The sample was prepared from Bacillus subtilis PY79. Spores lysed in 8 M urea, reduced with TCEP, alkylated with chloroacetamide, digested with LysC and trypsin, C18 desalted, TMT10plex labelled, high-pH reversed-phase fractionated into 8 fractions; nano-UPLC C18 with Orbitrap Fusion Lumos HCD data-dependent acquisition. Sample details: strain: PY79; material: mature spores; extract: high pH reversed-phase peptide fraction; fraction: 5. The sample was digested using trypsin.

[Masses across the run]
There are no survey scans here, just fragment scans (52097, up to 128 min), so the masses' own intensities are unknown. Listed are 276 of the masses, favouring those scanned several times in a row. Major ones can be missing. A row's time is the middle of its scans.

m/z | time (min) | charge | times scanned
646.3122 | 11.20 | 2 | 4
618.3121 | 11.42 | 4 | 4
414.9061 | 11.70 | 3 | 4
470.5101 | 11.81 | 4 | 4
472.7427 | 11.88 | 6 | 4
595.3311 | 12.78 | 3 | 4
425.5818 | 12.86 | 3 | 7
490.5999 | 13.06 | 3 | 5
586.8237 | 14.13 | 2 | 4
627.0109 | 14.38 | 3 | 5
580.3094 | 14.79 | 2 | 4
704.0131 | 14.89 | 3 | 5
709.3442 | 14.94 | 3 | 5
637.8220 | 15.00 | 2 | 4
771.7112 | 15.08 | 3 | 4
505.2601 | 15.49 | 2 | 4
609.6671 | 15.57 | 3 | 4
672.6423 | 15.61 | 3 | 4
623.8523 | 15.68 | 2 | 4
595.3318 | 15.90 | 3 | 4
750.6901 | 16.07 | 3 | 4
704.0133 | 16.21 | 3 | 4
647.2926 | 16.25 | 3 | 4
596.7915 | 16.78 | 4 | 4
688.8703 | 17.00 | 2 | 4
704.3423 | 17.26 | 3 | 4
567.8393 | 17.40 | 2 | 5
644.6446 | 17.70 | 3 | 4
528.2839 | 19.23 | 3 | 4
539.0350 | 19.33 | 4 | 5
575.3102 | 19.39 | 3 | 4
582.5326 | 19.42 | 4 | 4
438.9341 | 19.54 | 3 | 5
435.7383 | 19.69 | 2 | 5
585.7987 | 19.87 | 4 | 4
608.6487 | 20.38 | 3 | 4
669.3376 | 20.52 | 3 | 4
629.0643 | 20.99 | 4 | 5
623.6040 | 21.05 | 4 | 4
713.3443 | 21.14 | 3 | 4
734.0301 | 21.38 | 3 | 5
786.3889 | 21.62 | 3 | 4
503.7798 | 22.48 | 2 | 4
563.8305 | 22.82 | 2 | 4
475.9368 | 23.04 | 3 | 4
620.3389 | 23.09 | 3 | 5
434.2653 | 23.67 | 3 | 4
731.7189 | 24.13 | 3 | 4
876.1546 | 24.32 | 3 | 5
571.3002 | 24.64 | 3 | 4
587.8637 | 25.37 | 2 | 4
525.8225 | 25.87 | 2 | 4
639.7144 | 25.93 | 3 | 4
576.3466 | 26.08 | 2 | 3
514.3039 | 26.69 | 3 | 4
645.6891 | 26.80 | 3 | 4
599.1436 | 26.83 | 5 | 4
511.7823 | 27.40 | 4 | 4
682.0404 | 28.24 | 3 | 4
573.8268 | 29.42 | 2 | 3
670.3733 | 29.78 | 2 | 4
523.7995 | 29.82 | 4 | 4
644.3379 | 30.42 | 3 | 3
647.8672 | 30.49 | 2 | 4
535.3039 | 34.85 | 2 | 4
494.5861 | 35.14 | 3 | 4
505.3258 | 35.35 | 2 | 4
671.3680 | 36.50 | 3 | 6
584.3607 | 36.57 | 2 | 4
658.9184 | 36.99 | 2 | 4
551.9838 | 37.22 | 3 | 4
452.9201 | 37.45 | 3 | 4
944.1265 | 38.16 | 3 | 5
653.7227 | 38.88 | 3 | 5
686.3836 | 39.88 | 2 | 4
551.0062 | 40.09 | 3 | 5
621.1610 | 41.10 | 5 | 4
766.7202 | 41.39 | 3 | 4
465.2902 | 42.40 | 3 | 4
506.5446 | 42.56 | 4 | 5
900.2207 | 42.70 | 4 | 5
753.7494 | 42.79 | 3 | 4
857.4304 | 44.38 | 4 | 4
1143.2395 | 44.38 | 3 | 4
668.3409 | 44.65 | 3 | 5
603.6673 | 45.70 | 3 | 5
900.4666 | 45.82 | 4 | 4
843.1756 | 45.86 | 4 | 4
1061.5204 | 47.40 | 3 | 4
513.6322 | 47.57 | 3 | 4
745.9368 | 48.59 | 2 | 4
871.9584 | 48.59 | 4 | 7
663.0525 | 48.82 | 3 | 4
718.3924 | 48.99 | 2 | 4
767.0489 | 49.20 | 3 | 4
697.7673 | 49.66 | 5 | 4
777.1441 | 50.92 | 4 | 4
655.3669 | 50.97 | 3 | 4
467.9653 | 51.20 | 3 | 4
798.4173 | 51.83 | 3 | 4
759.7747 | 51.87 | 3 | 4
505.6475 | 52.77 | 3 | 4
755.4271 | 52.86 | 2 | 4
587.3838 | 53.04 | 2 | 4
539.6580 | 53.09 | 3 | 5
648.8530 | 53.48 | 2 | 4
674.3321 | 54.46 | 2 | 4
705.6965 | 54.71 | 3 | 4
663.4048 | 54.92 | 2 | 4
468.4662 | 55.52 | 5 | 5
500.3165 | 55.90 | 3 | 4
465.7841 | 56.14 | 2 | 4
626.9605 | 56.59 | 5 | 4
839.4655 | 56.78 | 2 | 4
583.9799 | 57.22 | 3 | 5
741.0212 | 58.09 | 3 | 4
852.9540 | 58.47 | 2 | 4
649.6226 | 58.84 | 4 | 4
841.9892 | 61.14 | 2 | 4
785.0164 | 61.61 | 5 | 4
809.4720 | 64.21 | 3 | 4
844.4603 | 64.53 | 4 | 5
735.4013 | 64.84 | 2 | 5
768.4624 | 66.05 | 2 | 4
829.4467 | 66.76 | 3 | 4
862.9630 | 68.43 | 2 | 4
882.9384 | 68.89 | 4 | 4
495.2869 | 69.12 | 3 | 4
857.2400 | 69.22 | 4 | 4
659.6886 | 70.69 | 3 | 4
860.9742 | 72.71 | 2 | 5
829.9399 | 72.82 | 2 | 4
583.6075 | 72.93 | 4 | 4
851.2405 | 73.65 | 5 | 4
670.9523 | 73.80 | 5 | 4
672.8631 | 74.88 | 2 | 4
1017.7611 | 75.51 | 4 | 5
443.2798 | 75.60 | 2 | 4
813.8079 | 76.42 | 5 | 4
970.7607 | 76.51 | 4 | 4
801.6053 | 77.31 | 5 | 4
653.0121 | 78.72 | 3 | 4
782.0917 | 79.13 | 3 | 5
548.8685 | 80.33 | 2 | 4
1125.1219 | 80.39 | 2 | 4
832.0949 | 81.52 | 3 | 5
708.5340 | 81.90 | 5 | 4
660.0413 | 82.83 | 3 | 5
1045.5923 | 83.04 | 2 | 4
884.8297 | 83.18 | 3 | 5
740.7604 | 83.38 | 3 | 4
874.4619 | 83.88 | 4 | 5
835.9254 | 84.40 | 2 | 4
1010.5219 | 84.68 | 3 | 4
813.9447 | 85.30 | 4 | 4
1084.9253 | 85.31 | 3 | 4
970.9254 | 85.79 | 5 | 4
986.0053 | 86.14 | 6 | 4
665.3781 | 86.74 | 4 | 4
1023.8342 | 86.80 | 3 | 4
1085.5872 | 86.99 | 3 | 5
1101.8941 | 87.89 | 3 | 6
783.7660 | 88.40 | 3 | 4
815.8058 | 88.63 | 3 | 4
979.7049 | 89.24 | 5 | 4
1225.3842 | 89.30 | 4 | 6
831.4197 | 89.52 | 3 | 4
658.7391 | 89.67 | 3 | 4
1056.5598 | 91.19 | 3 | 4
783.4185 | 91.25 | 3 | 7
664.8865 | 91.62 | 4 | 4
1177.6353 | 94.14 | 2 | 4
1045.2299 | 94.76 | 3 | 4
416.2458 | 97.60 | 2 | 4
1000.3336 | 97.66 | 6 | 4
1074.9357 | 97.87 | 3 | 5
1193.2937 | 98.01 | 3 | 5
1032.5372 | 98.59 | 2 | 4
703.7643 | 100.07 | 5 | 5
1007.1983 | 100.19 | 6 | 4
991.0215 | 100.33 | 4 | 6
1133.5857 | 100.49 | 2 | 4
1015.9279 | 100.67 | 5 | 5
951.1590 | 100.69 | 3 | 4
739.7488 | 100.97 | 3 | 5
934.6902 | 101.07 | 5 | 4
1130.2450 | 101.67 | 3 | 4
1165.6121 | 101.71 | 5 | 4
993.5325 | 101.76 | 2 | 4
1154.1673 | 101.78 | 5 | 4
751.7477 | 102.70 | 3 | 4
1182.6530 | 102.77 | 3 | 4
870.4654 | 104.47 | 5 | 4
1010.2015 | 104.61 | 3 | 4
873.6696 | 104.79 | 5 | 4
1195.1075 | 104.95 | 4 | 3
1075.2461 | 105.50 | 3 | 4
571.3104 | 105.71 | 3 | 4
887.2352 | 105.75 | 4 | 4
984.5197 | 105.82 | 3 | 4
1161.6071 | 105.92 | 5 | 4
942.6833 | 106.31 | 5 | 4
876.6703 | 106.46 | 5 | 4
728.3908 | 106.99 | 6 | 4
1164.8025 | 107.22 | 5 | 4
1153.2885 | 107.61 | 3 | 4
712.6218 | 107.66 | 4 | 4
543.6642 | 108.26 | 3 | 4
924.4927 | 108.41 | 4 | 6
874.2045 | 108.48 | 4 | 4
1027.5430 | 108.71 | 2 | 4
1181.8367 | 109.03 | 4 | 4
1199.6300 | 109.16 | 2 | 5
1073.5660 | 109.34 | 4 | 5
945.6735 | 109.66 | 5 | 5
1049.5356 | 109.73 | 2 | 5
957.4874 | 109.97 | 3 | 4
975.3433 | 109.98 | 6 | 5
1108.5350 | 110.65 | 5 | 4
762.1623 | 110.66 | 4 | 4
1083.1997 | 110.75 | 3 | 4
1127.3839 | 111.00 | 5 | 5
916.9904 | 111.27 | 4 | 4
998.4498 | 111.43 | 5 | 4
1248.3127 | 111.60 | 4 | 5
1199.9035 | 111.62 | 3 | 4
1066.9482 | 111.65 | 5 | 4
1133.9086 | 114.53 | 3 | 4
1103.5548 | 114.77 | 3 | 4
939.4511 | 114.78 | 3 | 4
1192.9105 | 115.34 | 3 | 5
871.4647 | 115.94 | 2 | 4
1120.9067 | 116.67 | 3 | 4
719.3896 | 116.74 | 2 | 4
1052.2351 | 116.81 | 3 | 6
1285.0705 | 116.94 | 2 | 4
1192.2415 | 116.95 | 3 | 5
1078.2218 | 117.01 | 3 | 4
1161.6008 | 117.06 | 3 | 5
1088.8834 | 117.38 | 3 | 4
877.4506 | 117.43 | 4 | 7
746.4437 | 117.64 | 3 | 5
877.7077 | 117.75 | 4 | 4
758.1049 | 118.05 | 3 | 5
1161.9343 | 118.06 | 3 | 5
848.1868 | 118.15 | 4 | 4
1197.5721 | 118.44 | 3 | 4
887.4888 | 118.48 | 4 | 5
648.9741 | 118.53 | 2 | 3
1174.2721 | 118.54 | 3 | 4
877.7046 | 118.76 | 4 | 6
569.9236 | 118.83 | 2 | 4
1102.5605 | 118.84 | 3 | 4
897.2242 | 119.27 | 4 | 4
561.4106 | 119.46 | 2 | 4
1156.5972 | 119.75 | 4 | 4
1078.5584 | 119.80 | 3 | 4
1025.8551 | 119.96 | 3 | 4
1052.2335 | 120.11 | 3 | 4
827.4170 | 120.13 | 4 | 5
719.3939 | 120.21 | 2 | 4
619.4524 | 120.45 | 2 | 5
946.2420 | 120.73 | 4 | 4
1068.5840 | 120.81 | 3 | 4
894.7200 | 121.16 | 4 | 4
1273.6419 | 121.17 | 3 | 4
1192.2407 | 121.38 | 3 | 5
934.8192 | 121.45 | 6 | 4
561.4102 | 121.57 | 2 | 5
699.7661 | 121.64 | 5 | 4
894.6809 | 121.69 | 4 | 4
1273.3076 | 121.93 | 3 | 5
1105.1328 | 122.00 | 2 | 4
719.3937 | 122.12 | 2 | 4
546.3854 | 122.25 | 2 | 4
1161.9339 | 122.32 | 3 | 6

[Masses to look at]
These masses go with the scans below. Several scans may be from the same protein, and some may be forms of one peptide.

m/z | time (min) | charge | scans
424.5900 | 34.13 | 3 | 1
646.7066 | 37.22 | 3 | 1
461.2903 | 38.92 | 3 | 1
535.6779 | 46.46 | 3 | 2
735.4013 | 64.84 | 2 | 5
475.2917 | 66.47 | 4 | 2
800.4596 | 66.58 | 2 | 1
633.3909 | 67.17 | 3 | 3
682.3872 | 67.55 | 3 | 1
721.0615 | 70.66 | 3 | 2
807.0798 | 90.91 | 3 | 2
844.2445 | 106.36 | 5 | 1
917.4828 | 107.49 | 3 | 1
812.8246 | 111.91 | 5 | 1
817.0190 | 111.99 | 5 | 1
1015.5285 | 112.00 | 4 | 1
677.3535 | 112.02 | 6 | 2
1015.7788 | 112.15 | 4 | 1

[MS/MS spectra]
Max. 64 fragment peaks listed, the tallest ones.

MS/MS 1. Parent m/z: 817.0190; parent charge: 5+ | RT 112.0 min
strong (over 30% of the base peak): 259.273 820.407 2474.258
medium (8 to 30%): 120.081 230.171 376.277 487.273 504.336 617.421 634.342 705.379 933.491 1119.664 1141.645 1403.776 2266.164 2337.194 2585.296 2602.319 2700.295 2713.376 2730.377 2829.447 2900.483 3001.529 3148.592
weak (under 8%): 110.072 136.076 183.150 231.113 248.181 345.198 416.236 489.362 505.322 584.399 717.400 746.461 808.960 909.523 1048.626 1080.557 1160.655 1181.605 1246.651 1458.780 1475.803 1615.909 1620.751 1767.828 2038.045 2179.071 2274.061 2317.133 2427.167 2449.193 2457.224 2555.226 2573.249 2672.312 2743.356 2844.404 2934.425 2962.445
Peak identities:
376.28 y(1) +K[TMT6plex]
504.34 y(2) +Q
617.42 y(3) +I
746.46 y(4) +E
909.52 y(5) +Y
1119.66 y(7) +PL
2038.05 y(14)
2266.16 y(16) +VE
2337.19 y(17) +A
2474.26 y(18) +H
2602.32 y(19) +Q
2730.38 y(20) +Q
2829.45 y(21) +V
2900.48 y(22) +A
3001.53 y(23) +T
3148.59 y(24) +F
345.20 b(1) +[TMT6plex]-D
416.24 b(2) +A
487.27 b(3) +A
634.34 b(4) +F
705.38 b(5) +A
820.41 b(6) +D
933.49 b(7) +I
1080.56 b(8) +F
1181.61 b(9) +T
2700.30 b(22)
2962.45 b(24) +YV
2457.22 y(18)-NH3
2585.30 y(19)-NH3
2672.31 a(22)
2934.43 a(24)
110.07 Imm-H
120.08 Imm-F
136.08 Imm-Y
230.17 cleaved tag
Peptide call: [TMT6plex]-DAAFADIFTAVQQHAVEAERYDYVPLYEIQK[TMT6plex] with a sodium ion in place of a proton (+21.982 Da); the site is not settled [0.90]
Source protein: Surfactin synthase subunit 2 (srfAB, Q04747)

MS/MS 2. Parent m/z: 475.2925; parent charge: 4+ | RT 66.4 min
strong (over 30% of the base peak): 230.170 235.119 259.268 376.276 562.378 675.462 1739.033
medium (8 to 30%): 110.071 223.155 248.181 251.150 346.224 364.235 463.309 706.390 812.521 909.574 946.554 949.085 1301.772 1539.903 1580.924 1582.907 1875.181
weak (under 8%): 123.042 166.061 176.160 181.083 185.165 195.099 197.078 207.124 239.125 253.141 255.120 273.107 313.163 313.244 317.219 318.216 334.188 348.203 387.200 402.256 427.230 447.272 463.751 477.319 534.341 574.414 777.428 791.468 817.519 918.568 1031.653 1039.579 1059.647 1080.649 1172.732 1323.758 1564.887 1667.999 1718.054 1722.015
Peak identities:
376.28 y(1) +K[TMT6plex]
463.31 y(2) +S
562.38 y(3) +V
675.46 y(4) +I
812.52 y(5) +H
909.57 y(6) +P
251.15 b(2) +HL
364.24 b(3) +I
477.32 b(4) +I
534.34 b(5) +G
706.39 b(7) +GD
777.43 b(8) +A
346.22 b(3)-H2O
223.16 a(2)
207.12 int PH-CO
235.12 int PH
334.19 int VPH
348.20 int PHI
447.27 int LVPH
110.07 Imm-H
230.17 cleaved tag
Peptide call: HLIIGGDALVPHIVSK[TMT6plex] [0.99]
Source protein: Surfactin synthase subunit 2 (srfAB, Q04747)

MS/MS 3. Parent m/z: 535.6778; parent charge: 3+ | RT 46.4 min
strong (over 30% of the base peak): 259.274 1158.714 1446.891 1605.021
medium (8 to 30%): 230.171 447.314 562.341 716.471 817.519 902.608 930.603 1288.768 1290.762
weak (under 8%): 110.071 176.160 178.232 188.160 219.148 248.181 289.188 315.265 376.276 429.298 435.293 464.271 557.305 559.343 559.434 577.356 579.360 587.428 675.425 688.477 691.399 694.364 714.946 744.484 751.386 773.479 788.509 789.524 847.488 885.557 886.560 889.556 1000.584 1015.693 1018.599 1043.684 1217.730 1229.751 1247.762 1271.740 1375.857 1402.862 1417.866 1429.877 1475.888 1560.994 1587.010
Peak identities:
376.28 y(1) +K[TMT6plex]
447.31 y(2) +A
562.34 y(3) +D
675.43 y(4) +L
788.51 y(5) +L
889.56 y(6) +T
1018.60 y(7) +E
587.43 b(1) +[TMT6plex]-K[TMT6plex]
716.47 b(2) +E
817.52 b(3) +T
930.60 b(4) +L
1043.68 b(5) +L
1158.71 b(6) +D
1229.75 b(7) +A
1000.58 y(7)-H2O
559.43 a(1)
688.48 a(2)
789.52 a(3)
902.61 a(4)
1015.69 a(5)
1605.02 parent
230.17 cleaved tag
Peptide call: [TMT6plex]-K[TMT6plex]ETLLDAK[TMT6plex] [0.99]
Source protein: Surfactin synthase subunit 2 (srfAB, Q04747)

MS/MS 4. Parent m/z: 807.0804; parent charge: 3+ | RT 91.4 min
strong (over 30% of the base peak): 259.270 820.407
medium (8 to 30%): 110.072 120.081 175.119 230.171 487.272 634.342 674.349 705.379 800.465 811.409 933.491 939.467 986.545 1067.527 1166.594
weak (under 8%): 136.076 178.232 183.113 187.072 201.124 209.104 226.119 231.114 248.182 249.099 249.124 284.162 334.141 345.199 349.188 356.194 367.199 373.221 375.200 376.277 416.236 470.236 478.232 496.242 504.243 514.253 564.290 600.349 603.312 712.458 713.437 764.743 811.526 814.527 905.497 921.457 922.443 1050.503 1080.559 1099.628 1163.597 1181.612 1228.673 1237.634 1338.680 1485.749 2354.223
Peak identities:
175.12 y(1) +R
375.20 y(3) +AE
504.24 y(4) +E
603.31 y(5) +V
674.35 y(6) +A
811.41 y(7) +H
939.47 y(8) +Q
470.24 y(8)++
1067.53 y(9) +Q
1166.59 y(10) +V
1237.63 y(11) +A
1338.68 y(12) +T
1485.75 y(13) +F
345.20 b(1) +[TMT6plex]-D
416.24 b(2) +A
487.27 b(3) +A
634.34 b(4) +F
705.38 b(5) +A
820.41 b(6) +D
933.49 b(7) +I
1080.56 b(8) +F
1181.61 b(9) +T
921.46 y(8)-H2O
922.44 y(8)-NH3
1050.50 y(9)-NH3
1163.60 b(9)-H2O
905.50 a(7)
187.07 int AD
209.10 int HA
231.11 int FT-H2O
249.12 int FT
334.14 int FAD
356.19 int VQQ
110.07 Imm-H
120.08 Imm-F
230.17 cleaved tag
Peptide call: [TMT6plex]-DAAFADIFTAVQQHAVEAER as its M+1 isotope [0.99]
Source protein: Surfactin synthase subunit 2 (srfAB, Q04747)

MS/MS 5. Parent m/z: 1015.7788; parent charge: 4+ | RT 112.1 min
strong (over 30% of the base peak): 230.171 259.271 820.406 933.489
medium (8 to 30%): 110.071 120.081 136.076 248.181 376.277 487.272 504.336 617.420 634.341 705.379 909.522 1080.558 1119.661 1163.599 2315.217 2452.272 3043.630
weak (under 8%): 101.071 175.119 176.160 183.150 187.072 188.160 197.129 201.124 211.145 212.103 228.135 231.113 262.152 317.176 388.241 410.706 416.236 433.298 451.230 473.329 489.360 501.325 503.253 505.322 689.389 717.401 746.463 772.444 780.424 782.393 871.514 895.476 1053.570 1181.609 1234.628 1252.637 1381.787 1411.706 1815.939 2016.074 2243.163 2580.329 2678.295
Peak identities:
376.28 y(1) +K[TMT6plex]
504.34 y(2) +Q
617.42 y(3) +I
746.46 y(4) +E
909.52 y(5) +Y
1119.66 y(7) +PL
1381.79 y(9) +YV
2016.07 y(14)
2315.22 y(17) +AVE
2452.27 y(18) +H
2580.33 y(19) +Q
416.24 b(2) +[TMT6plex]-DA
487.27 b(3) +A
634.34 b(4) +F
705.38 b(5) +A
820.41 b(6) +D
933.49 b(7) +I
1080.56 b(8) +F
1181.61 b(9) +T
1252.64 b(10) +A
1815.94 b(15)
2678.30 b(22)
1163.60 b(9)-H2O
1234.63 b(10)-H2O
388.24 a(2)
183.15 int PL-CO
187.07 int AD
197.13 int VP
211.15 int PL
228.14 int VQ
503.25 int PLYE
101.07 Imm-Q
110.07 Imm-H
120.08 Imm-F
136.08 Imm-Y
230.17 cleaved tag
Peptide call: [TMT6plex]-DAAFADIFTAVQQHAVEAERYDYVPLYEIQK[TMT6plex] as its M+1 isotope [0.99]
Source protein: Surfactin synthase subunit 2 (srfAB, Q04747)

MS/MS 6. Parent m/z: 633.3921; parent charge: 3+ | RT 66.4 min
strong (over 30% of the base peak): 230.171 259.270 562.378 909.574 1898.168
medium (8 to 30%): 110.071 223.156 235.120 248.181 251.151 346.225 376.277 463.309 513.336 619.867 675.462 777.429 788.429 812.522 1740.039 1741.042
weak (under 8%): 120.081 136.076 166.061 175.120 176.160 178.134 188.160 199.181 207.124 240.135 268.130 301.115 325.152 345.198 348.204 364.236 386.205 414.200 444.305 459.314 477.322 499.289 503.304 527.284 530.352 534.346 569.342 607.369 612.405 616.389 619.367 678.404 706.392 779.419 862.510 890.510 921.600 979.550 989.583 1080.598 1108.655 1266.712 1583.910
Same neutral mass as scan 2, at another charge and at about the same time. The peaks in common include that scan's b(7), b(8), y(1), y(2), y(3), y(4), y(5) and y(6).
Peak identities:
376.28 y(1) +K[TMT6plex]
463.31 y(2) +S
562.38 y(3) +V
675.46 y(4) +I
812.52 y(5) +H
909.57 y(6) +P
251.15 b(2) +HL
364.24 b(3) +I
477.32 b(4) +I
534.35 b(5) +G
706.39 b(7) +GD
777.43 b(8) +A
890.51 b(9) +L
989.58 b(10) +V
346.23 b(3)-H2O
459.31 b(4)-H2O
223.16 a(2)
301.12 int GGDA
348.20 int PHI
110.07 Imm-H
230.17 cleaved tag
Peptide call: HLIIGGDALVPHIVSK[TMT6plex] [0.90]
Source protein: Surfactin synthase subunit 2 (srfAB, Q04747)

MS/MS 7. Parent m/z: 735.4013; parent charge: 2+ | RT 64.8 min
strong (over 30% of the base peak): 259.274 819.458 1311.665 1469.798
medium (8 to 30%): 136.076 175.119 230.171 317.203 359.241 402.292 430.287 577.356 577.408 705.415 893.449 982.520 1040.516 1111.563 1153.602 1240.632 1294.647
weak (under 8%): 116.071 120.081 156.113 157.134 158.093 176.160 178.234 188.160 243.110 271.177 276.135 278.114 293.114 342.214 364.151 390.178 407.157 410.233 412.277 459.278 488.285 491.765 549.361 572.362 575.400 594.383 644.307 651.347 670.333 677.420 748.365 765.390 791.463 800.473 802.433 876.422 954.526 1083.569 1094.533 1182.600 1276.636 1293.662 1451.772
Peak identities:
175.12 y(1) +R
359.24 y(3) +AL
488.29 y(4) +E
651.35 y(5) +Y
765.39 y(6) +N
893.45 y(7) +Q
1040.52 y(8) +F
1153.60 y(9) +L
317.20 b(1) +[TMT6plex]-S
430.29 b(2) +L
577.36 b(3) +F
705.42 b(4) +Q
819.46 b(5) +N
982.52 b(6) +Y
1111.56 b(7) +E
1182.60 b(8) +A
158.09 y(1)-NH3
271.18 y(2)-NH3
342.21 y(3)-NH3
748.37 y(6)-NH3
876.42 y(7)-NH3
412.28 b(2)-H2O
802.43 b(5)-NH3
1094.53 b(7)-NH3
402.29 a(2)
549.36 a(3)
677.42 a(4)
791.46 a(5)
954.53 a(6)
1083.57 a(7)
1469.80 parent
243.11 int QN
276.14 int FQ
278.11 int NY
293.11 int YE
364.15 int YEA
390.18 int FQN
407.16 int NYE
120.08 Imm-F
136.08 Imm-Y
230.17 cleaved tag
Peptide call: [TMT6plex]-SLFQNYEALR [0.99]
Source protein: Surfactin synthase subunit 2 (srfAB, Q04747)

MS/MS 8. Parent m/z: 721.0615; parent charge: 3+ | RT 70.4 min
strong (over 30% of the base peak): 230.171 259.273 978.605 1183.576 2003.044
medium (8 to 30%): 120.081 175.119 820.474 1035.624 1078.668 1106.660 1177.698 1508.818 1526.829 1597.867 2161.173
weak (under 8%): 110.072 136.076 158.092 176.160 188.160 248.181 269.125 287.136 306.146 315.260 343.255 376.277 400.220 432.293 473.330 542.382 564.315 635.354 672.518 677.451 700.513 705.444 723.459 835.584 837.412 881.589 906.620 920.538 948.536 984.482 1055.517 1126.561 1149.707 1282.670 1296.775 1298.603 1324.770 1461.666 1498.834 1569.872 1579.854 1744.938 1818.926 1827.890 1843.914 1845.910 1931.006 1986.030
Peak identities:
175.12 y(1) +R
564.32 y(4) +FIE
635.35 y(5) +A
837.41 y(7) +DS
984.48 y(8) +F
1055.52 y(9) +A
1126.56 y(10) +A
1183.58 y(11) +G
1298.60 y(12) +N[Deamidated]
1461.67 y(13) +Y
1818.93 y(14) +K[TMT6plex]
343.26 b(1) +[TMT6plex]-I
700.51 b(2) +K[TMT6plex]
432.29 b(3)++ +Y
978.61 b(4) +N[Deamidated]
1035.62 b(5) +G
1106.66 b(6) +A
1177.70 b(7) +A
1324.77 b(8) +F
1526.83 b(10) +DS
1597.87 b(11) +A
1744.94 b(12) +F
158.09 y(1)-NH3
287.14 y(2)-NH3
400.22 y(3)-NH3
1508.82 b(10)-H2O
1579.85 b(11)-H2O
315.26 a(1)
672.52 a(2)
835.58 a(3)
1078.67 a(6)
1149.71 a(7)
1296.78 a(8)
1498.83 a(10)
1569.87 a(11)
2161.17 parent
306.15 int SAF
120.08 Imm-F
136.08 Imm-Y
230.17 cleaved tag
Peptide call: [TMT6plex]-IK[TMT6plex]YN[Deamidated]GAAFDSAFIER [0.99]
Source protein: Surfactin synthase subunit 2 (srfAB, Q04747)

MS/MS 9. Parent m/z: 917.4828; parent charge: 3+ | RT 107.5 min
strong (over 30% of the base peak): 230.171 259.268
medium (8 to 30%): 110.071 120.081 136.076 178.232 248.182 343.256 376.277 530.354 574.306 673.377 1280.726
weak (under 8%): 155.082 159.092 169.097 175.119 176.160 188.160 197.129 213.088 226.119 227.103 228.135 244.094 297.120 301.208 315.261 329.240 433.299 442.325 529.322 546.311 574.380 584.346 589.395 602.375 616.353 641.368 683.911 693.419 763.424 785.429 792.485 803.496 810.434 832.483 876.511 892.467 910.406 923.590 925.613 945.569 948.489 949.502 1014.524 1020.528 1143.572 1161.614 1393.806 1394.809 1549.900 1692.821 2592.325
Peak identities:
376.28 y(1) +K[TMT6plex]
433.30 y(2) +G
530.35 y(3) +P
693.42 y(4) +Y
792.49 y(5) +V
329.24 b(1) +[TMT6plex]-V
616.35 b(4) +ESA
763.42 b(5) +F
892.47 b(6) +E
1020.53 b(7) +Q
120.08 Imm-F
136.08 Imm-Y
230.17 cleaved tag
Peptide call: [TMT6plex]-VESAFEQTSFDFN[Deamidated]LIVYPGK[TMT6plex] [0.55] / [TMT6plex]-VESAFEQTSFDFNLIVYPGK[TMT6plex] as its M+1 isotope [0.35]
A deamidated peptide is hard to tell from a heavier isotope of the unmodified one.
Source protein: Surfactin synthase subunit 2 (srfAB, Q04747)

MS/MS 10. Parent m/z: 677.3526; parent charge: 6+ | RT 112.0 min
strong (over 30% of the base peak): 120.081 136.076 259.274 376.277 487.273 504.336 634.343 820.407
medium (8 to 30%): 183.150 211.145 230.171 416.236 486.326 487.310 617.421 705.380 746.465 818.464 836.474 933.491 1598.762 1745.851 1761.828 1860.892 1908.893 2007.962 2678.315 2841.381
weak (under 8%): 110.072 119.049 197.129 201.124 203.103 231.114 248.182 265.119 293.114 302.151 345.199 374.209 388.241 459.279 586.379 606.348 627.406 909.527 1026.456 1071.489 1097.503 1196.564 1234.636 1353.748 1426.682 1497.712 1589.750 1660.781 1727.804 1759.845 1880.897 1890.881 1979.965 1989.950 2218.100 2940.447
Compared with scan 1, this peptide measures about 21.99 Da lighter. Recurring here: that scan's b(5), b(6), b(7), y(1), y(2), y(3), y(4) and y(5). Moved by the same mass: that scan's b(22) to 2678.32, b(24) to 2940.45.
Peak identities:
376.28 y(1) +K[TMT6plex]
504.34 y(2) +Q
617.42 y(3) +I
746.47 y(4) +E
909.53 y(5) +Y
345.20 b(1) +[TMT6plex]-D
416.24 b(2) +A
487.27 b(3) +A
634.34 b(4) +F
705.38 b(5) +A
820.41 b(6) +D
933.49 b(7) +I
2678.32 b(22)
2841.38 b(23) +Y
2940.45 b(24) +V
486.33 y(2)-H2O
487.31 y(2)-NH3
1234.64 b(10)-H2O
388.24 a(2)
459.28 a(3)
606.35 a(4)
183.15 int PL-CO
197.13 int VP
211.15 int PL
265.12 int YE-CO
293.11 int YE
374.21 int PLY
110.07 Imm-H
120.08 Imm-F
136.08 Imm-Y
230.17 cleaved tag
Peptide call: [TMT6plex]-DAAFADIFTAVQQHAVEAERYDYVPLYEIQK[TMT6plex] [0.99]
Source protein: Surfactin synthase subunit 2 (srfAB, Q04747)

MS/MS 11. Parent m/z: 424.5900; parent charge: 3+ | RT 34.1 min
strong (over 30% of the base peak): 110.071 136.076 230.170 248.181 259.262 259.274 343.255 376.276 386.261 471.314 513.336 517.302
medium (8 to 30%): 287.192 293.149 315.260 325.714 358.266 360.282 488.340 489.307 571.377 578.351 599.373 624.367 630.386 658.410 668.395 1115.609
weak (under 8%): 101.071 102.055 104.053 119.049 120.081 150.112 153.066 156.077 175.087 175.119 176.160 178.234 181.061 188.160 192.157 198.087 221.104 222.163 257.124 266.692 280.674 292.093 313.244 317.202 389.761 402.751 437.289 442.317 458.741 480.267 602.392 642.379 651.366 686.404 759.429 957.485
Peak identities:
376.28 y(1) +K[TMT6plex]
513.34 y(2) +H
642.38 y(3) +E
287.19 b(1) +[TMT6plex]-G
386.26 b(2) +V
517.30 b(3) +M
630.39 b(4) +I
759.43 b(5) +E
624.37 y(3)-H2O
358.27 a(2)
489.31 a(3)
602.39 a(4)
102.06 Imm-E
104.05 Imm-M
110.07 Imm-H
230.17 cleaved tag
Peptide call: [TMT6plex]-GVMIEHK[TMT6plex] [0.99]
Source protein: Surfactin synthase subunit 2 (srfAB, Q04747)

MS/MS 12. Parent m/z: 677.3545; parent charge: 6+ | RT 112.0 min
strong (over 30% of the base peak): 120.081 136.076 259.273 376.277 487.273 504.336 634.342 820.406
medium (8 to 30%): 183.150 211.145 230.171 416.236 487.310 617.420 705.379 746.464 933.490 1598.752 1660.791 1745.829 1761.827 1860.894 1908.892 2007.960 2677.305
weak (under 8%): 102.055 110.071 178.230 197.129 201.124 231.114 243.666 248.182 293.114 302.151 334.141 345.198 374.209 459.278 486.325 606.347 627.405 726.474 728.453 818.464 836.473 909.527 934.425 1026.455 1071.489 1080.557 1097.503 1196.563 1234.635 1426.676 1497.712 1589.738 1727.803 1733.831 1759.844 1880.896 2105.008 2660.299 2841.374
Same precursor as scan 10 and at about the same time. Shared peaks include that scan's b(6), b(7), b(23), y(1), y(2), y(3), y(4) and y(5).
Peak identities:
376.28 y(1) +K[TMT6plex]
504.34 y(2) +Q
617.42 y(3) +I
746.46 y(4) +E
909.53 y(5) +Y
345.20 b(1) +[TMT6plex]-D
416.24 b(2) +A
487.27 b(3) +A
634.34 b(4) +F
705.38 b(5) +A
820.41 b(6) +D
933.49 b(7) +I
1080.56 b(8) +F
2841.37 b(23)
486.33 y(2)-H2O
487.31 y(2)-NH3
728.45 y(4)-H2O
1234.64 b(10)-H2O
2660.30 b(22)-H2O
459.28 a(3)
606.35 a(4)
183.15 int PL-CO
197.13 int VP
211.15 int PL
293.11 int YE
334.14 int FAD
374.21 int PLY
102.06 Imm-E
110.07 Imm-H
120.08 Imm-F
136.08 Imm-Y
230.17 cleaved tag
Peptide call: [TMT6plex]-DAAFADIFTAVQQHAVEAERYDYVPLYEIQK[TMT6plex] [0.90]
Source protein: Surfactin synthase subunit 2 (srfAB, Q04747)

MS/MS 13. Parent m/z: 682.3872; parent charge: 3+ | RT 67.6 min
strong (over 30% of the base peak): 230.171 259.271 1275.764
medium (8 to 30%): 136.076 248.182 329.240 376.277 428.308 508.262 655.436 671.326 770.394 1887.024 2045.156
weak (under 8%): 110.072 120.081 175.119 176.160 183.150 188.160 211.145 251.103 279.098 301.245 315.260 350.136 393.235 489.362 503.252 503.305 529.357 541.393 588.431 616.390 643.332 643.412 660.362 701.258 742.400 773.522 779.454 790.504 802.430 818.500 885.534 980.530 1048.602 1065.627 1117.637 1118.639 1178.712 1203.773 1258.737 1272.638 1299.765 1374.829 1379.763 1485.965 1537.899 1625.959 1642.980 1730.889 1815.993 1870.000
Peak identities:
175.12 y(1) +R
773.52 y(4) +IQK[TMT6plex]
1065.63 y(6) +YE
1178.71 y(7) +L
1275.76 y(8) +P
1374.83 y(9) +V
1537.90 y(10) +Y
393.24 b(1) +[TMT6plex]-Y
508.26 b(2) +D
671.33 b(3) +Y
770.39 b(4) +V
980.53 b(6) +PL
1272.64 b(8) +YE
643.41 y(3)-NH3
885.53 y(5)-NH3
1048.60 y(6)-NH3
1258.74 y(8)-NH3
643.33 a(3)
742.40 a(4)
2045.16 parent
503.25 int PLYE
136.08 Imm-Y
230.17 cleaved tag
Peptide call: [TMT6plex]-YDYVPLYEIQK[TMT6plex]R [0.99]
Source protein: Surfactin synthase subunit 2 (srfAB, Q04747)

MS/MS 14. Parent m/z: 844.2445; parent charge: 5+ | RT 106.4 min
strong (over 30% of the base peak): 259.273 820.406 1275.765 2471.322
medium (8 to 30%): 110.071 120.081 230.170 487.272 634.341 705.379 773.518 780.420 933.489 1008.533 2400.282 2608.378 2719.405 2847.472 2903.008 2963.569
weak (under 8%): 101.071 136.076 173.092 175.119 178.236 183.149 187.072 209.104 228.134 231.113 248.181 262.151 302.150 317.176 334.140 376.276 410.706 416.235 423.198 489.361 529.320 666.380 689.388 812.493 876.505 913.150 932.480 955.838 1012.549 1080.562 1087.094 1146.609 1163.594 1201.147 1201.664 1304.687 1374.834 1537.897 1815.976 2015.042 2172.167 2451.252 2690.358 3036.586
Peak identities:
175.12 y(1) +R
773.52 y(4) +IQK[TMT6plex]
1275.77 y(8)
1374.83 y(9) +V
1537.90 y(10) +Y
1815.98 y(12) +YD
2172.17 y(15) +AER
2400.28 y(17) +VE
2471.32 y(18) +A
2608.38 y(19) +H
1304.69 y(19)++
2963.57 y(22) +VQQ
416.24 b(2) +[TMT6plex]-DA
487.27 b(3) +A
634.34 b(4) +F
705.38 b(5) +A
820.41 b(6) +D
933.49 b(7) +I
1080.56 b(8) +F
2719.41 y(20)-NH3
2847.47 y(21)-NH3
1163.59 b(9)-H2O
173.09 int TA
187.07 int AD
209.10 int HA
228.13 int VQ
334.14 int FAD
101.07 Imm-Q
110.07 Imm-H
120.08 Imm-F
136.08 Imm-Y
230.17 cleaved tag
Peptide call: [TMT6plex]-DAAFADIFTAVQQHAVEAERYDYVPLYEIQK[TMT6plex]R as its M+2 isotope [0.95]
Source protein: Surfactin synthase subunit 2 (srfAB, Q04747)

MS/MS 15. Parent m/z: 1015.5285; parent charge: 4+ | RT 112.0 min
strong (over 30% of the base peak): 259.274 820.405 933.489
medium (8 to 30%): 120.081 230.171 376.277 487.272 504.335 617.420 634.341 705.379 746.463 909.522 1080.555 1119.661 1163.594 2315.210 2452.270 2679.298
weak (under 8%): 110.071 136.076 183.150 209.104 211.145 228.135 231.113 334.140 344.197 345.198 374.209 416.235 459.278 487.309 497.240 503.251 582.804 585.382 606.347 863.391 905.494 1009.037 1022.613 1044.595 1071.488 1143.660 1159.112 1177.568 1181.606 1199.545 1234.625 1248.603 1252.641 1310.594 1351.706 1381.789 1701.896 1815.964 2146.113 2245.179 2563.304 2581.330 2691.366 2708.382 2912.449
Same neutral mass as scan 12, in a different charge state and at about the same time. Recurring here: that scan's b(6), b(7), b(8), y(1), y(2), y(3), y(4) and y(5).
Peak identities:
376.28 y(1) +K[TMT6plex]
504.34 y(2) +Q
617.42 y(3) +I
746.46 y(4) +E
909.52 y(5) +Y
1022.61 y(6) +L
1119.66 y(7) +P
1381.79 y(9) +YV
2315.21 y(17)
2452.27 y(18) +H
2708.38 y(20) +QQ
345.20 b(1) +[TMT6plex]-D
416.24 b(2) +A
487.27 b(3) +A
634.34 b(4) +F
705.38 b(5) +A
820.41 b(6) +D
933.49 b(7) +I
1080.56 b(8) +F
1181.61 b(9) +T
1252.64 b(10) +A
1351.71 b(11) +V
487.31 y(2)-NH3
2691.37 y(20)-NH3
1163.59 b(9)-H2O
1234.63 b(10)-H2O
459.28 a(3)
606.35 a(4)
905.49 a(7)
183.15 int PL-CO
209.10 int HA
211.15 int PL
228.14 int VQ
334.14 int FAD
374.21 int PLY
503.25 int PLYE
110.07 Imm-H
120.08 Imm-F
136.08 Imm-Y
230.17 cleaved tag
Peptide call: [TMT6plex]-DAAFADIFTAVQQHAVEAERYDYVPLYEIQK[TMT6plex] [0.99]
Source protein: Surfactin synthase subunit 2 (srfAB, Q04747)
Probably co-isolated: [TMT6plex]-LLEPTFGGVNLEDIAAPNC[Carbamidomethyl]FIIEER, charge 3, m/z 1016.19; its peaks: b(3) 585.38, b(8) 1044.60, b(9) 1143.66, y(9) 1177.57, y(10) 1248.60

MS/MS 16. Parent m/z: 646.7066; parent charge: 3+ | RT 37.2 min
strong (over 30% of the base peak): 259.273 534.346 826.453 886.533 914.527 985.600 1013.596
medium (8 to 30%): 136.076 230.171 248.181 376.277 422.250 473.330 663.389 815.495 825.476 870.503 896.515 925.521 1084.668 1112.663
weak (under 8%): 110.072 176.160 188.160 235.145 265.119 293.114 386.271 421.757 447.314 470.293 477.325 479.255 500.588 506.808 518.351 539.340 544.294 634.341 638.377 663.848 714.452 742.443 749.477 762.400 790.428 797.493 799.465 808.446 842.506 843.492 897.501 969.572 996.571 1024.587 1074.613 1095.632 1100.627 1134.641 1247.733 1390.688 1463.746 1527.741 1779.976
Peak identities:
376.28 y(1) +K[TMT6plex]
477.33 y(2) +T
534.35 y(3) +G
663.39 y(4) +E
826.45 y(5) +Y
925.52 y(6) +V
1024.59 y(7) +V
1095.63 y(8) +A
386.27 b(1) +[TMT6plex]-R
742.44 b(5)
843.49 b(6) +T
422.25 b(6)++
914.53 b(7) +A
1013.60 b(8) +V
1112.66 b(9) +V
808.45 y(5)-H2O
470.29 b(2)-NH3
825.48 b(6)-H2O
896.52 b(7)-H2O
897.50 b(7)-NH3
996.57 b(8)-NH3
714.45 a(5)
815.50 a(6)
886.53 a(7)
985.60 a(8)
1084.67 a(9)
265.12 int YE-CO
293.11 int YE
136.08 Imm-Y
230.17 cleaved tag
Peptide call: [TMT6plex]-RTPASTAVVYEGTK[TMT6plex] [0.99]
Source protein: Surfactin synthase subunit 2 (srfAB, Q04747)

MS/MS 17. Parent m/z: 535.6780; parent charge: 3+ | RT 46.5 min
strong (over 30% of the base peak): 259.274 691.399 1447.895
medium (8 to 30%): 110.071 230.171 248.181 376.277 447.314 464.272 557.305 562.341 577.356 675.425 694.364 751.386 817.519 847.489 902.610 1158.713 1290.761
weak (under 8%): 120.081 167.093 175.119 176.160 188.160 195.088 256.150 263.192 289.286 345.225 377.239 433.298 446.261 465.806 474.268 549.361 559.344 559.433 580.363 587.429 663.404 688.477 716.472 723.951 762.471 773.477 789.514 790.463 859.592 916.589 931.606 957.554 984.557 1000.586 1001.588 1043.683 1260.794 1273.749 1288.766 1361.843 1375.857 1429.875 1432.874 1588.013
Same precursor as scan 3 and at about the same time. The peaks in common include scan 3's b(2), b(3), b(5), b(6), y(1), y(2), y(3) and y(4).
Peak identities:
376.28 y(1) +K[TMT6plex]
447.31 y(2) +A
562.34 y(3) +D
675.43 y(4) +L
587.43 b(1) +[TMT6plex]-K[TMT6plex]
716.47 b(2) +E
817.52 b(3) +T
465.81 b(4)++ +L
1043.68 b(5) +L
1158.71 b(6) +D
1000.59 y(7)-H2O
559.43 a(1)
688.48 a(2)
230.17 cleaved tag
Peptide call: [TMT6plex]-K[TMT6plex]ETLLDAK[TMT6plex] [0.99]
Source protein: Surfactin synthase subunit 2 (srfAB, Q04747)
Probably co-isolated: [TMT6plex]-FSINVGHM[Oxidation]EVAR, charge 3, m/z 535.62; its peaks: y(1) 175.12, y(3) 345.23, b(2) 464.27, y(4) 474.27, b(3) 577.36, b(4) 691.40, b(5) 790.46, b(6) 847.49

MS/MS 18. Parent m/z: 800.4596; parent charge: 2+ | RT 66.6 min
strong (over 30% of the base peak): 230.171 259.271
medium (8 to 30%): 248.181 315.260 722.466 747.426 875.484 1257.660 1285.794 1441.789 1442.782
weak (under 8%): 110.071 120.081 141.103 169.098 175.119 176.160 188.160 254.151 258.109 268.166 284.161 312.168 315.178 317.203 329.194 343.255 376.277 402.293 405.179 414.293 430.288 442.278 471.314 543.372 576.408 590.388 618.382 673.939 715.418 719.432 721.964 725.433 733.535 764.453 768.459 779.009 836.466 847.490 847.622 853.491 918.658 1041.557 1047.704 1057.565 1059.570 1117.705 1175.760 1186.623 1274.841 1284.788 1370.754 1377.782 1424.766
Peak identities:
175.12 y(1) +R
329.19 y(3) +PG
442.28 y(4) +L
725.43 y(7) +PSV
853.49 y(8) +Q
1186.62 y(11) +GFE
1257.66 y(12) +A
343.26 b(1) +[TMT6plex]-L
414.29 b(2) +A
471.31 b(3) +G
618.38 b(4) +F
747.43 b(5) +E
875.48 b(6) +Q
1059.57 b(8) +PS
312.17 y(3)-NH3
836.47 y(8)-NH3
1041.56 b(8)-H2O
315.26 a(1)
590.39 a(4)
719.43 a(5)
847.49 a(6)
268.17 int LPG
284.16 int PSV
405.18 int FEQ
120.08 Imm-F
230.17 cleaved tag
Peptide call: [TMT6plex]-LAGFEQPSVLPGR [0.99]
Source protein: Surfactin synthase subunit 2 (srfAB, Q04747)

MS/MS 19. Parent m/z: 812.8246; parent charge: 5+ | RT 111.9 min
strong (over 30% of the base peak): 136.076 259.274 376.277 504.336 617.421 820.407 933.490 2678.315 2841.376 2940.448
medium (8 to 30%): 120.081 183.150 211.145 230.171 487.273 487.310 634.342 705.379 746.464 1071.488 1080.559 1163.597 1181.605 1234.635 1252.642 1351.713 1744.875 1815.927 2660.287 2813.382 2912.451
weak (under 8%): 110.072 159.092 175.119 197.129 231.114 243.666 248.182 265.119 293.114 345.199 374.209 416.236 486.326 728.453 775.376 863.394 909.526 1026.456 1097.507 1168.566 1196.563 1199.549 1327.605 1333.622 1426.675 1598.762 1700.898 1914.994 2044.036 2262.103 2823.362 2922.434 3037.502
Peak identities:
376.28 y(1) +K[TMT6plex]
504.34 y(2) +Q
617.42 y(3) +I
746.46 y(4) +E
909.53 y(5) +Y
345.20 b(1) +[TMT6plex]-D
416.24 b(2) +A
487.27 b(3) +A
634.34 b(4) +F
705.38 b(5) +A
820.41 b(6) +D
933.49 b(7) +I
1080.56 b(8) +F
1181.61 b(9) +T
1252.64 b(10) +A
1351.71 b(11) +V
1815.93 b(15)
1914.99 b(16) +V
2044.04 b(17) +E
2678.32 b(22)
2841.38 b(23) +Y
2940.45 b(24) +V
3037.50 b(25) +P
486.33 y(2)-H2O
487.31 y(2)-NH3
728.45 y(4)-H2O
1163.60 b(9)-H2O
1234.64 b(10)-H2O
2660.29 b(22)-H2O
2823.36 b(23)-H2O
2922.43 b(24)-H2O
2813.38 a(23)
2912.45 a(24)
183.15 int PL-CO
197.13 int VP
211.15 int PL
265.12 int YE-CO
293.11 int YE
374.21 int PLY
110.07 Imm-H
120.08 Imm-F
136.08 Imm-Y
230.17 cleaved tag
Peptide call: [TMT6plex]-DAAFADIFTAVQQHAVEAERYDYVPLYEIQK[TMT6plex] as its M+1 isotope [0.99]
Source protein: Surfactin synthase subunit 2 (srfAB, Q04747)

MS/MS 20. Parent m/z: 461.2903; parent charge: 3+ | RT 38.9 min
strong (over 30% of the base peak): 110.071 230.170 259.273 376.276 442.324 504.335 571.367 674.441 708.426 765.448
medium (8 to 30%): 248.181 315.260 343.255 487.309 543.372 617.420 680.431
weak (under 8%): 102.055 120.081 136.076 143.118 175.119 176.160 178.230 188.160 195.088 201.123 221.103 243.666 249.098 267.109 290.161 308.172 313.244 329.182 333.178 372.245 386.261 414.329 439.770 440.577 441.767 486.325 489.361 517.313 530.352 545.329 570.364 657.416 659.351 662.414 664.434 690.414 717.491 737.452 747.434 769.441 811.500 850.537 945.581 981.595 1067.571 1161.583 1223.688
Peak identities:
376.28 y(1) +K[TMT6plex]
504.34 y(2) +Q
617.42 y(3) +L
674.44 y(4) +G
811.50 y(5) +H
343.26 b(1) +[TMT6plex]-L
442.32 b(2) +V
571.37 b(3) +E
708.43 b(4) +H
765.45 b(5) +G
439.77 b(6)++ +L
486.33 y(2)-H2O
487.31 y(2)-NH3
657.42 y(4)-NH3
690.41 b(4)-H2O
747.43 b(5)-H2O
315.26 a(1)
414.33 a(2)
543.37 a(3)
680.43 a(4)
737.45 a(5)
195.09 int HG
249.10 int EH-H2O
267.11 int EH
308.17 int HGL
102.06 Imm-E
110.07 Imm-H
230.17 cleaved tag
Peptide call: [TMT6plex]-LVEHGLQK[TMT6plex] [0.99]
Source protein: Surfactin synthase subunit 2 (srfAB, Q04747)

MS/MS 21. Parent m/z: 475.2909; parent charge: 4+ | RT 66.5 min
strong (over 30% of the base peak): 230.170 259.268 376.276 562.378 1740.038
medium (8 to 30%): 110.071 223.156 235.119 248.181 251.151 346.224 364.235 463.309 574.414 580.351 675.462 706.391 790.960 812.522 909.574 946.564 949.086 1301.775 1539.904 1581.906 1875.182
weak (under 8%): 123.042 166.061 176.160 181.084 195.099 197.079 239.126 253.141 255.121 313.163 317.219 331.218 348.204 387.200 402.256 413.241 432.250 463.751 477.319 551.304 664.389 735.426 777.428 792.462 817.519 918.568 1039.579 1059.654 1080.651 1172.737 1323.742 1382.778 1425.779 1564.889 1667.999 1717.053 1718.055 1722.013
Same precursor as scan 2 and at about the same time. Shared peaks include that scan's b(7), b(8), y(1), y(2), y(3), y(4), y(5) and y(6).
Peak identities:
376.28 y(1) +K[TMT6plex]
463.31 y(2) +S
562.38 y(3) +V
675.46 y(4) +I
812.52 y(5) +H
909.57 y(6) +P
251.15 b(2) +HL
364.24 b(3) +I
477.32 b(4) +I
706.39 b(7) +GGD
777.43 b(8) +A
346.22 b(3)-H2O
223.16 a(2)
348.20 int PHI
110.07 Imm-H
230.17 cleaved tag
Peptide call: HLIIGGDALVPHIVSK[TMT6plex] [0.99]
Source protein: Surfactin synthase subunit 2 (srfAB, Q04747)

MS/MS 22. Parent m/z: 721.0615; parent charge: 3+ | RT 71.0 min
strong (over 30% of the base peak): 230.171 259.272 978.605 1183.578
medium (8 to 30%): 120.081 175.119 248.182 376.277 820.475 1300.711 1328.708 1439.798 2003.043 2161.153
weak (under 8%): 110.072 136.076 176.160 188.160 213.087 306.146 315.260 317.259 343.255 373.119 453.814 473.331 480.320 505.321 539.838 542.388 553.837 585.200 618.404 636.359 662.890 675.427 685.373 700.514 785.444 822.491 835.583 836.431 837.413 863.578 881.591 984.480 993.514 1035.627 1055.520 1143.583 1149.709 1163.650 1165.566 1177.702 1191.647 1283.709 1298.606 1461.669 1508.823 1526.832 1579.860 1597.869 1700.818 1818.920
The same precursor as scan 8. Shared peaks include that scan's y(1), y(7), y(8), y(9), y(11), y(12), y(13) and y(14).
Peak identities:
175.12 y(1) +R
837.41 y(7)
984.48 y(8) +F
1055.52 y(9) +A
1183.58 y(11) +GA
1298.61 y(12) +N[Deamidated]
1461.67 y(13) +Y
1818.92 y(14) +K[TMT6plex]
343.26 b(1) +[TMT6plex]-I
700.51 b(2) +K[TMT6plex]
863.58 b(3) +Y
978.61 b(4) +N[Deamidated]
1035.63 b(5) +G
553.84 b(6)++ +A
1177.70 b(7) +A
662.89 b(8)++ +F
1439.80 b(9) +D
1526.83 b(10) +S
1597.87 b(11) +A
1165.57 y(11)-H2O
1508.82 b(10)-H2O
1579.86 b(11)-H2O
315.26 a(1)
835.58 a(3)
1149.71 a(7)
306.15 int SAF
636.36 int K[TMT6plex]YN[Deamidated]
120.08 Imm-F
136.08 Imm-Y
230.17 cleaved tag
Peptide call: [TMT6plex]-IK[TMT6plex]YN[Deamidated]GAAFDSAFIER [0.99]
Source protein: Surfactin synthase subunit 2 (srfAB, Q04747)

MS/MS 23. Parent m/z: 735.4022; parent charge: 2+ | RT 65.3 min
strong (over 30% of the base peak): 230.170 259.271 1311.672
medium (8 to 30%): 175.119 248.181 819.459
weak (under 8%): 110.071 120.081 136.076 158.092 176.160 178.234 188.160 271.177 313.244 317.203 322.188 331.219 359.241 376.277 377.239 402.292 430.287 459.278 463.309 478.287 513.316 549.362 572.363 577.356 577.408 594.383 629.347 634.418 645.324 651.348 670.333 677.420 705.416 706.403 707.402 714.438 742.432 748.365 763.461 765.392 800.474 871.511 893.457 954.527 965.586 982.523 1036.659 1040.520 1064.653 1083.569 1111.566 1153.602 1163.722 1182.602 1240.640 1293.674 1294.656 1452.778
Same precursor as scan 7 and at about the same time. The peaks in common include that scan's b(8), y(1), y(3), y(5), y(6), y(7), y(8) and y(9).
Peak identities:
175.12 y(1) +R
359.24 y(3) +AL
651.35 y(5) +YE
765.39 y(6) +N
893.46 y(7) +Q
1040.52 y(8) +F
1153.60 y(9) +L
317.20 b(1) +[TMT6plex]-S
430.29 b(2) +L
577.36 b(3) +F
705.42 b(4) +Q
819.46 b(5) +N
982.52 b(6) +Y
1111.57 b(7) +E
1182.60 b(8) +A
158.09 y(1)-NH3
271.18 y(2)-NH3
748.37 y(6)-NH3
402.29 a(2)
549.36 a(3)
677.42 a(4)
954.53 a(6)
1083.57 a(7)
120.08 Imm-F
136.08 Imm-Y
230.17 cleaved tag
Peptide call: [TMT6plex]-SLFQNYEALR [0.99]
Source protein: Surfactin synthase subunit 2 (srfAB, Q04747)

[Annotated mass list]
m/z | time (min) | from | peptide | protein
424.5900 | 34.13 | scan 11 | [TMT6plex]-GVMIEHK[TMT6plex] | srfAB
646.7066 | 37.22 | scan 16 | [TMT6plex]-RTPASTAVVYEGTK[TMT6plex] | srfAB
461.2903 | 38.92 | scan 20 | [TMT6plex]-LVEHGLQK[TMT6plex] | srfAB
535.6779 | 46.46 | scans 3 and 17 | [TMT6plex]-K[TMT6plex]ETLLDAK[TMT6plex] | srfAB
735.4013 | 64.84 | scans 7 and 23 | [TMT6plex]-SLFQNYEALR | srfAB
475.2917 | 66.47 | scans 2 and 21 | HLIIGGDALVPHIVSK[TMT6plex] | srfAB
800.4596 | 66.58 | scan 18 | [TMT6plex]-LAGFEQPSVLPGR | srfAB
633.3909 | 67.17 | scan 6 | HLIIGGDALVPHIVSK[TMT6plex] | srfAB
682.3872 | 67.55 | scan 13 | [TMT6plex]-YDYVPLYEIQK[TMT6plex]R | srfAB
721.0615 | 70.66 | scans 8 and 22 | [TMT6plex]-IK[TMT6plex]YN[Deamidated]GAAFDSAFIER | srfAB
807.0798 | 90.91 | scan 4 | [TMT6plex]-DAAFADIFTAVQQHAVEAER as its M+1 isotope | srfAB
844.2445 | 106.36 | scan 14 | [TMT6plex]-DAAFADIFTAVQQHAVEAERYDYVPLYEIQK[TMT6plex]R as its M+2 isotope | srfAB
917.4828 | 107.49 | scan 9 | [TMT6plex]-VESAFEQTSFDFN[Deamidated]LIVYPGK[TMT6plex] (uncertain) | srfAB
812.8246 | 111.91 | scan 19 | [TMT6plex]-DAAFADIFTAVQQHAVEAERYDYVPLYEIQK[TMT6plex] as its M+1 isotope | srfAB
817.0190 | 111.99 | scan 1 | [TMT6plex]-DAAFADIFTAVQQHAVEAERYDYVPLYEIQK[TMT6plex] + a sodium ion in place of a proton (+21.982 Da) (site open) | srfAB
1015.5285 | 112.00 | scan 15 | [TMT6plex]-DAAFADIFTAVQQHAVEAERYDYVPLYEIQK[TMT6plex] | srfAB
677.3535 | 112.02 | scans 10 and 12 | [TMT6plex]-DAAFADIFTAVQQHAVEAERYDYVPLYEIQK[TMT6plex] | srfAB
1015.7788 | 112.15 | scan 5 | [TMT6plex]-DAAFADIFTAVQQHAVEAERYDYVPLYEIQK[TMT6plex] as its M+1 isotope | srfAB

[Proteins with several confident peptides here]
- Scans 1, 2, 3, 4, 5, 6, 7, 8, 9, 10, 11, 12, 13, 14, 15, 16, 17, 18, 19, 20, 21, 22 and 23: 13 peptides of Surfactin synthase subunit 2 (srfAB, Q04747). These scans cover residues 158-167, 203-215, 308-339, 377-396, 402-416, 477-490, 507-514, 623-629, 679-686 and 723-738 of its 3583 residues.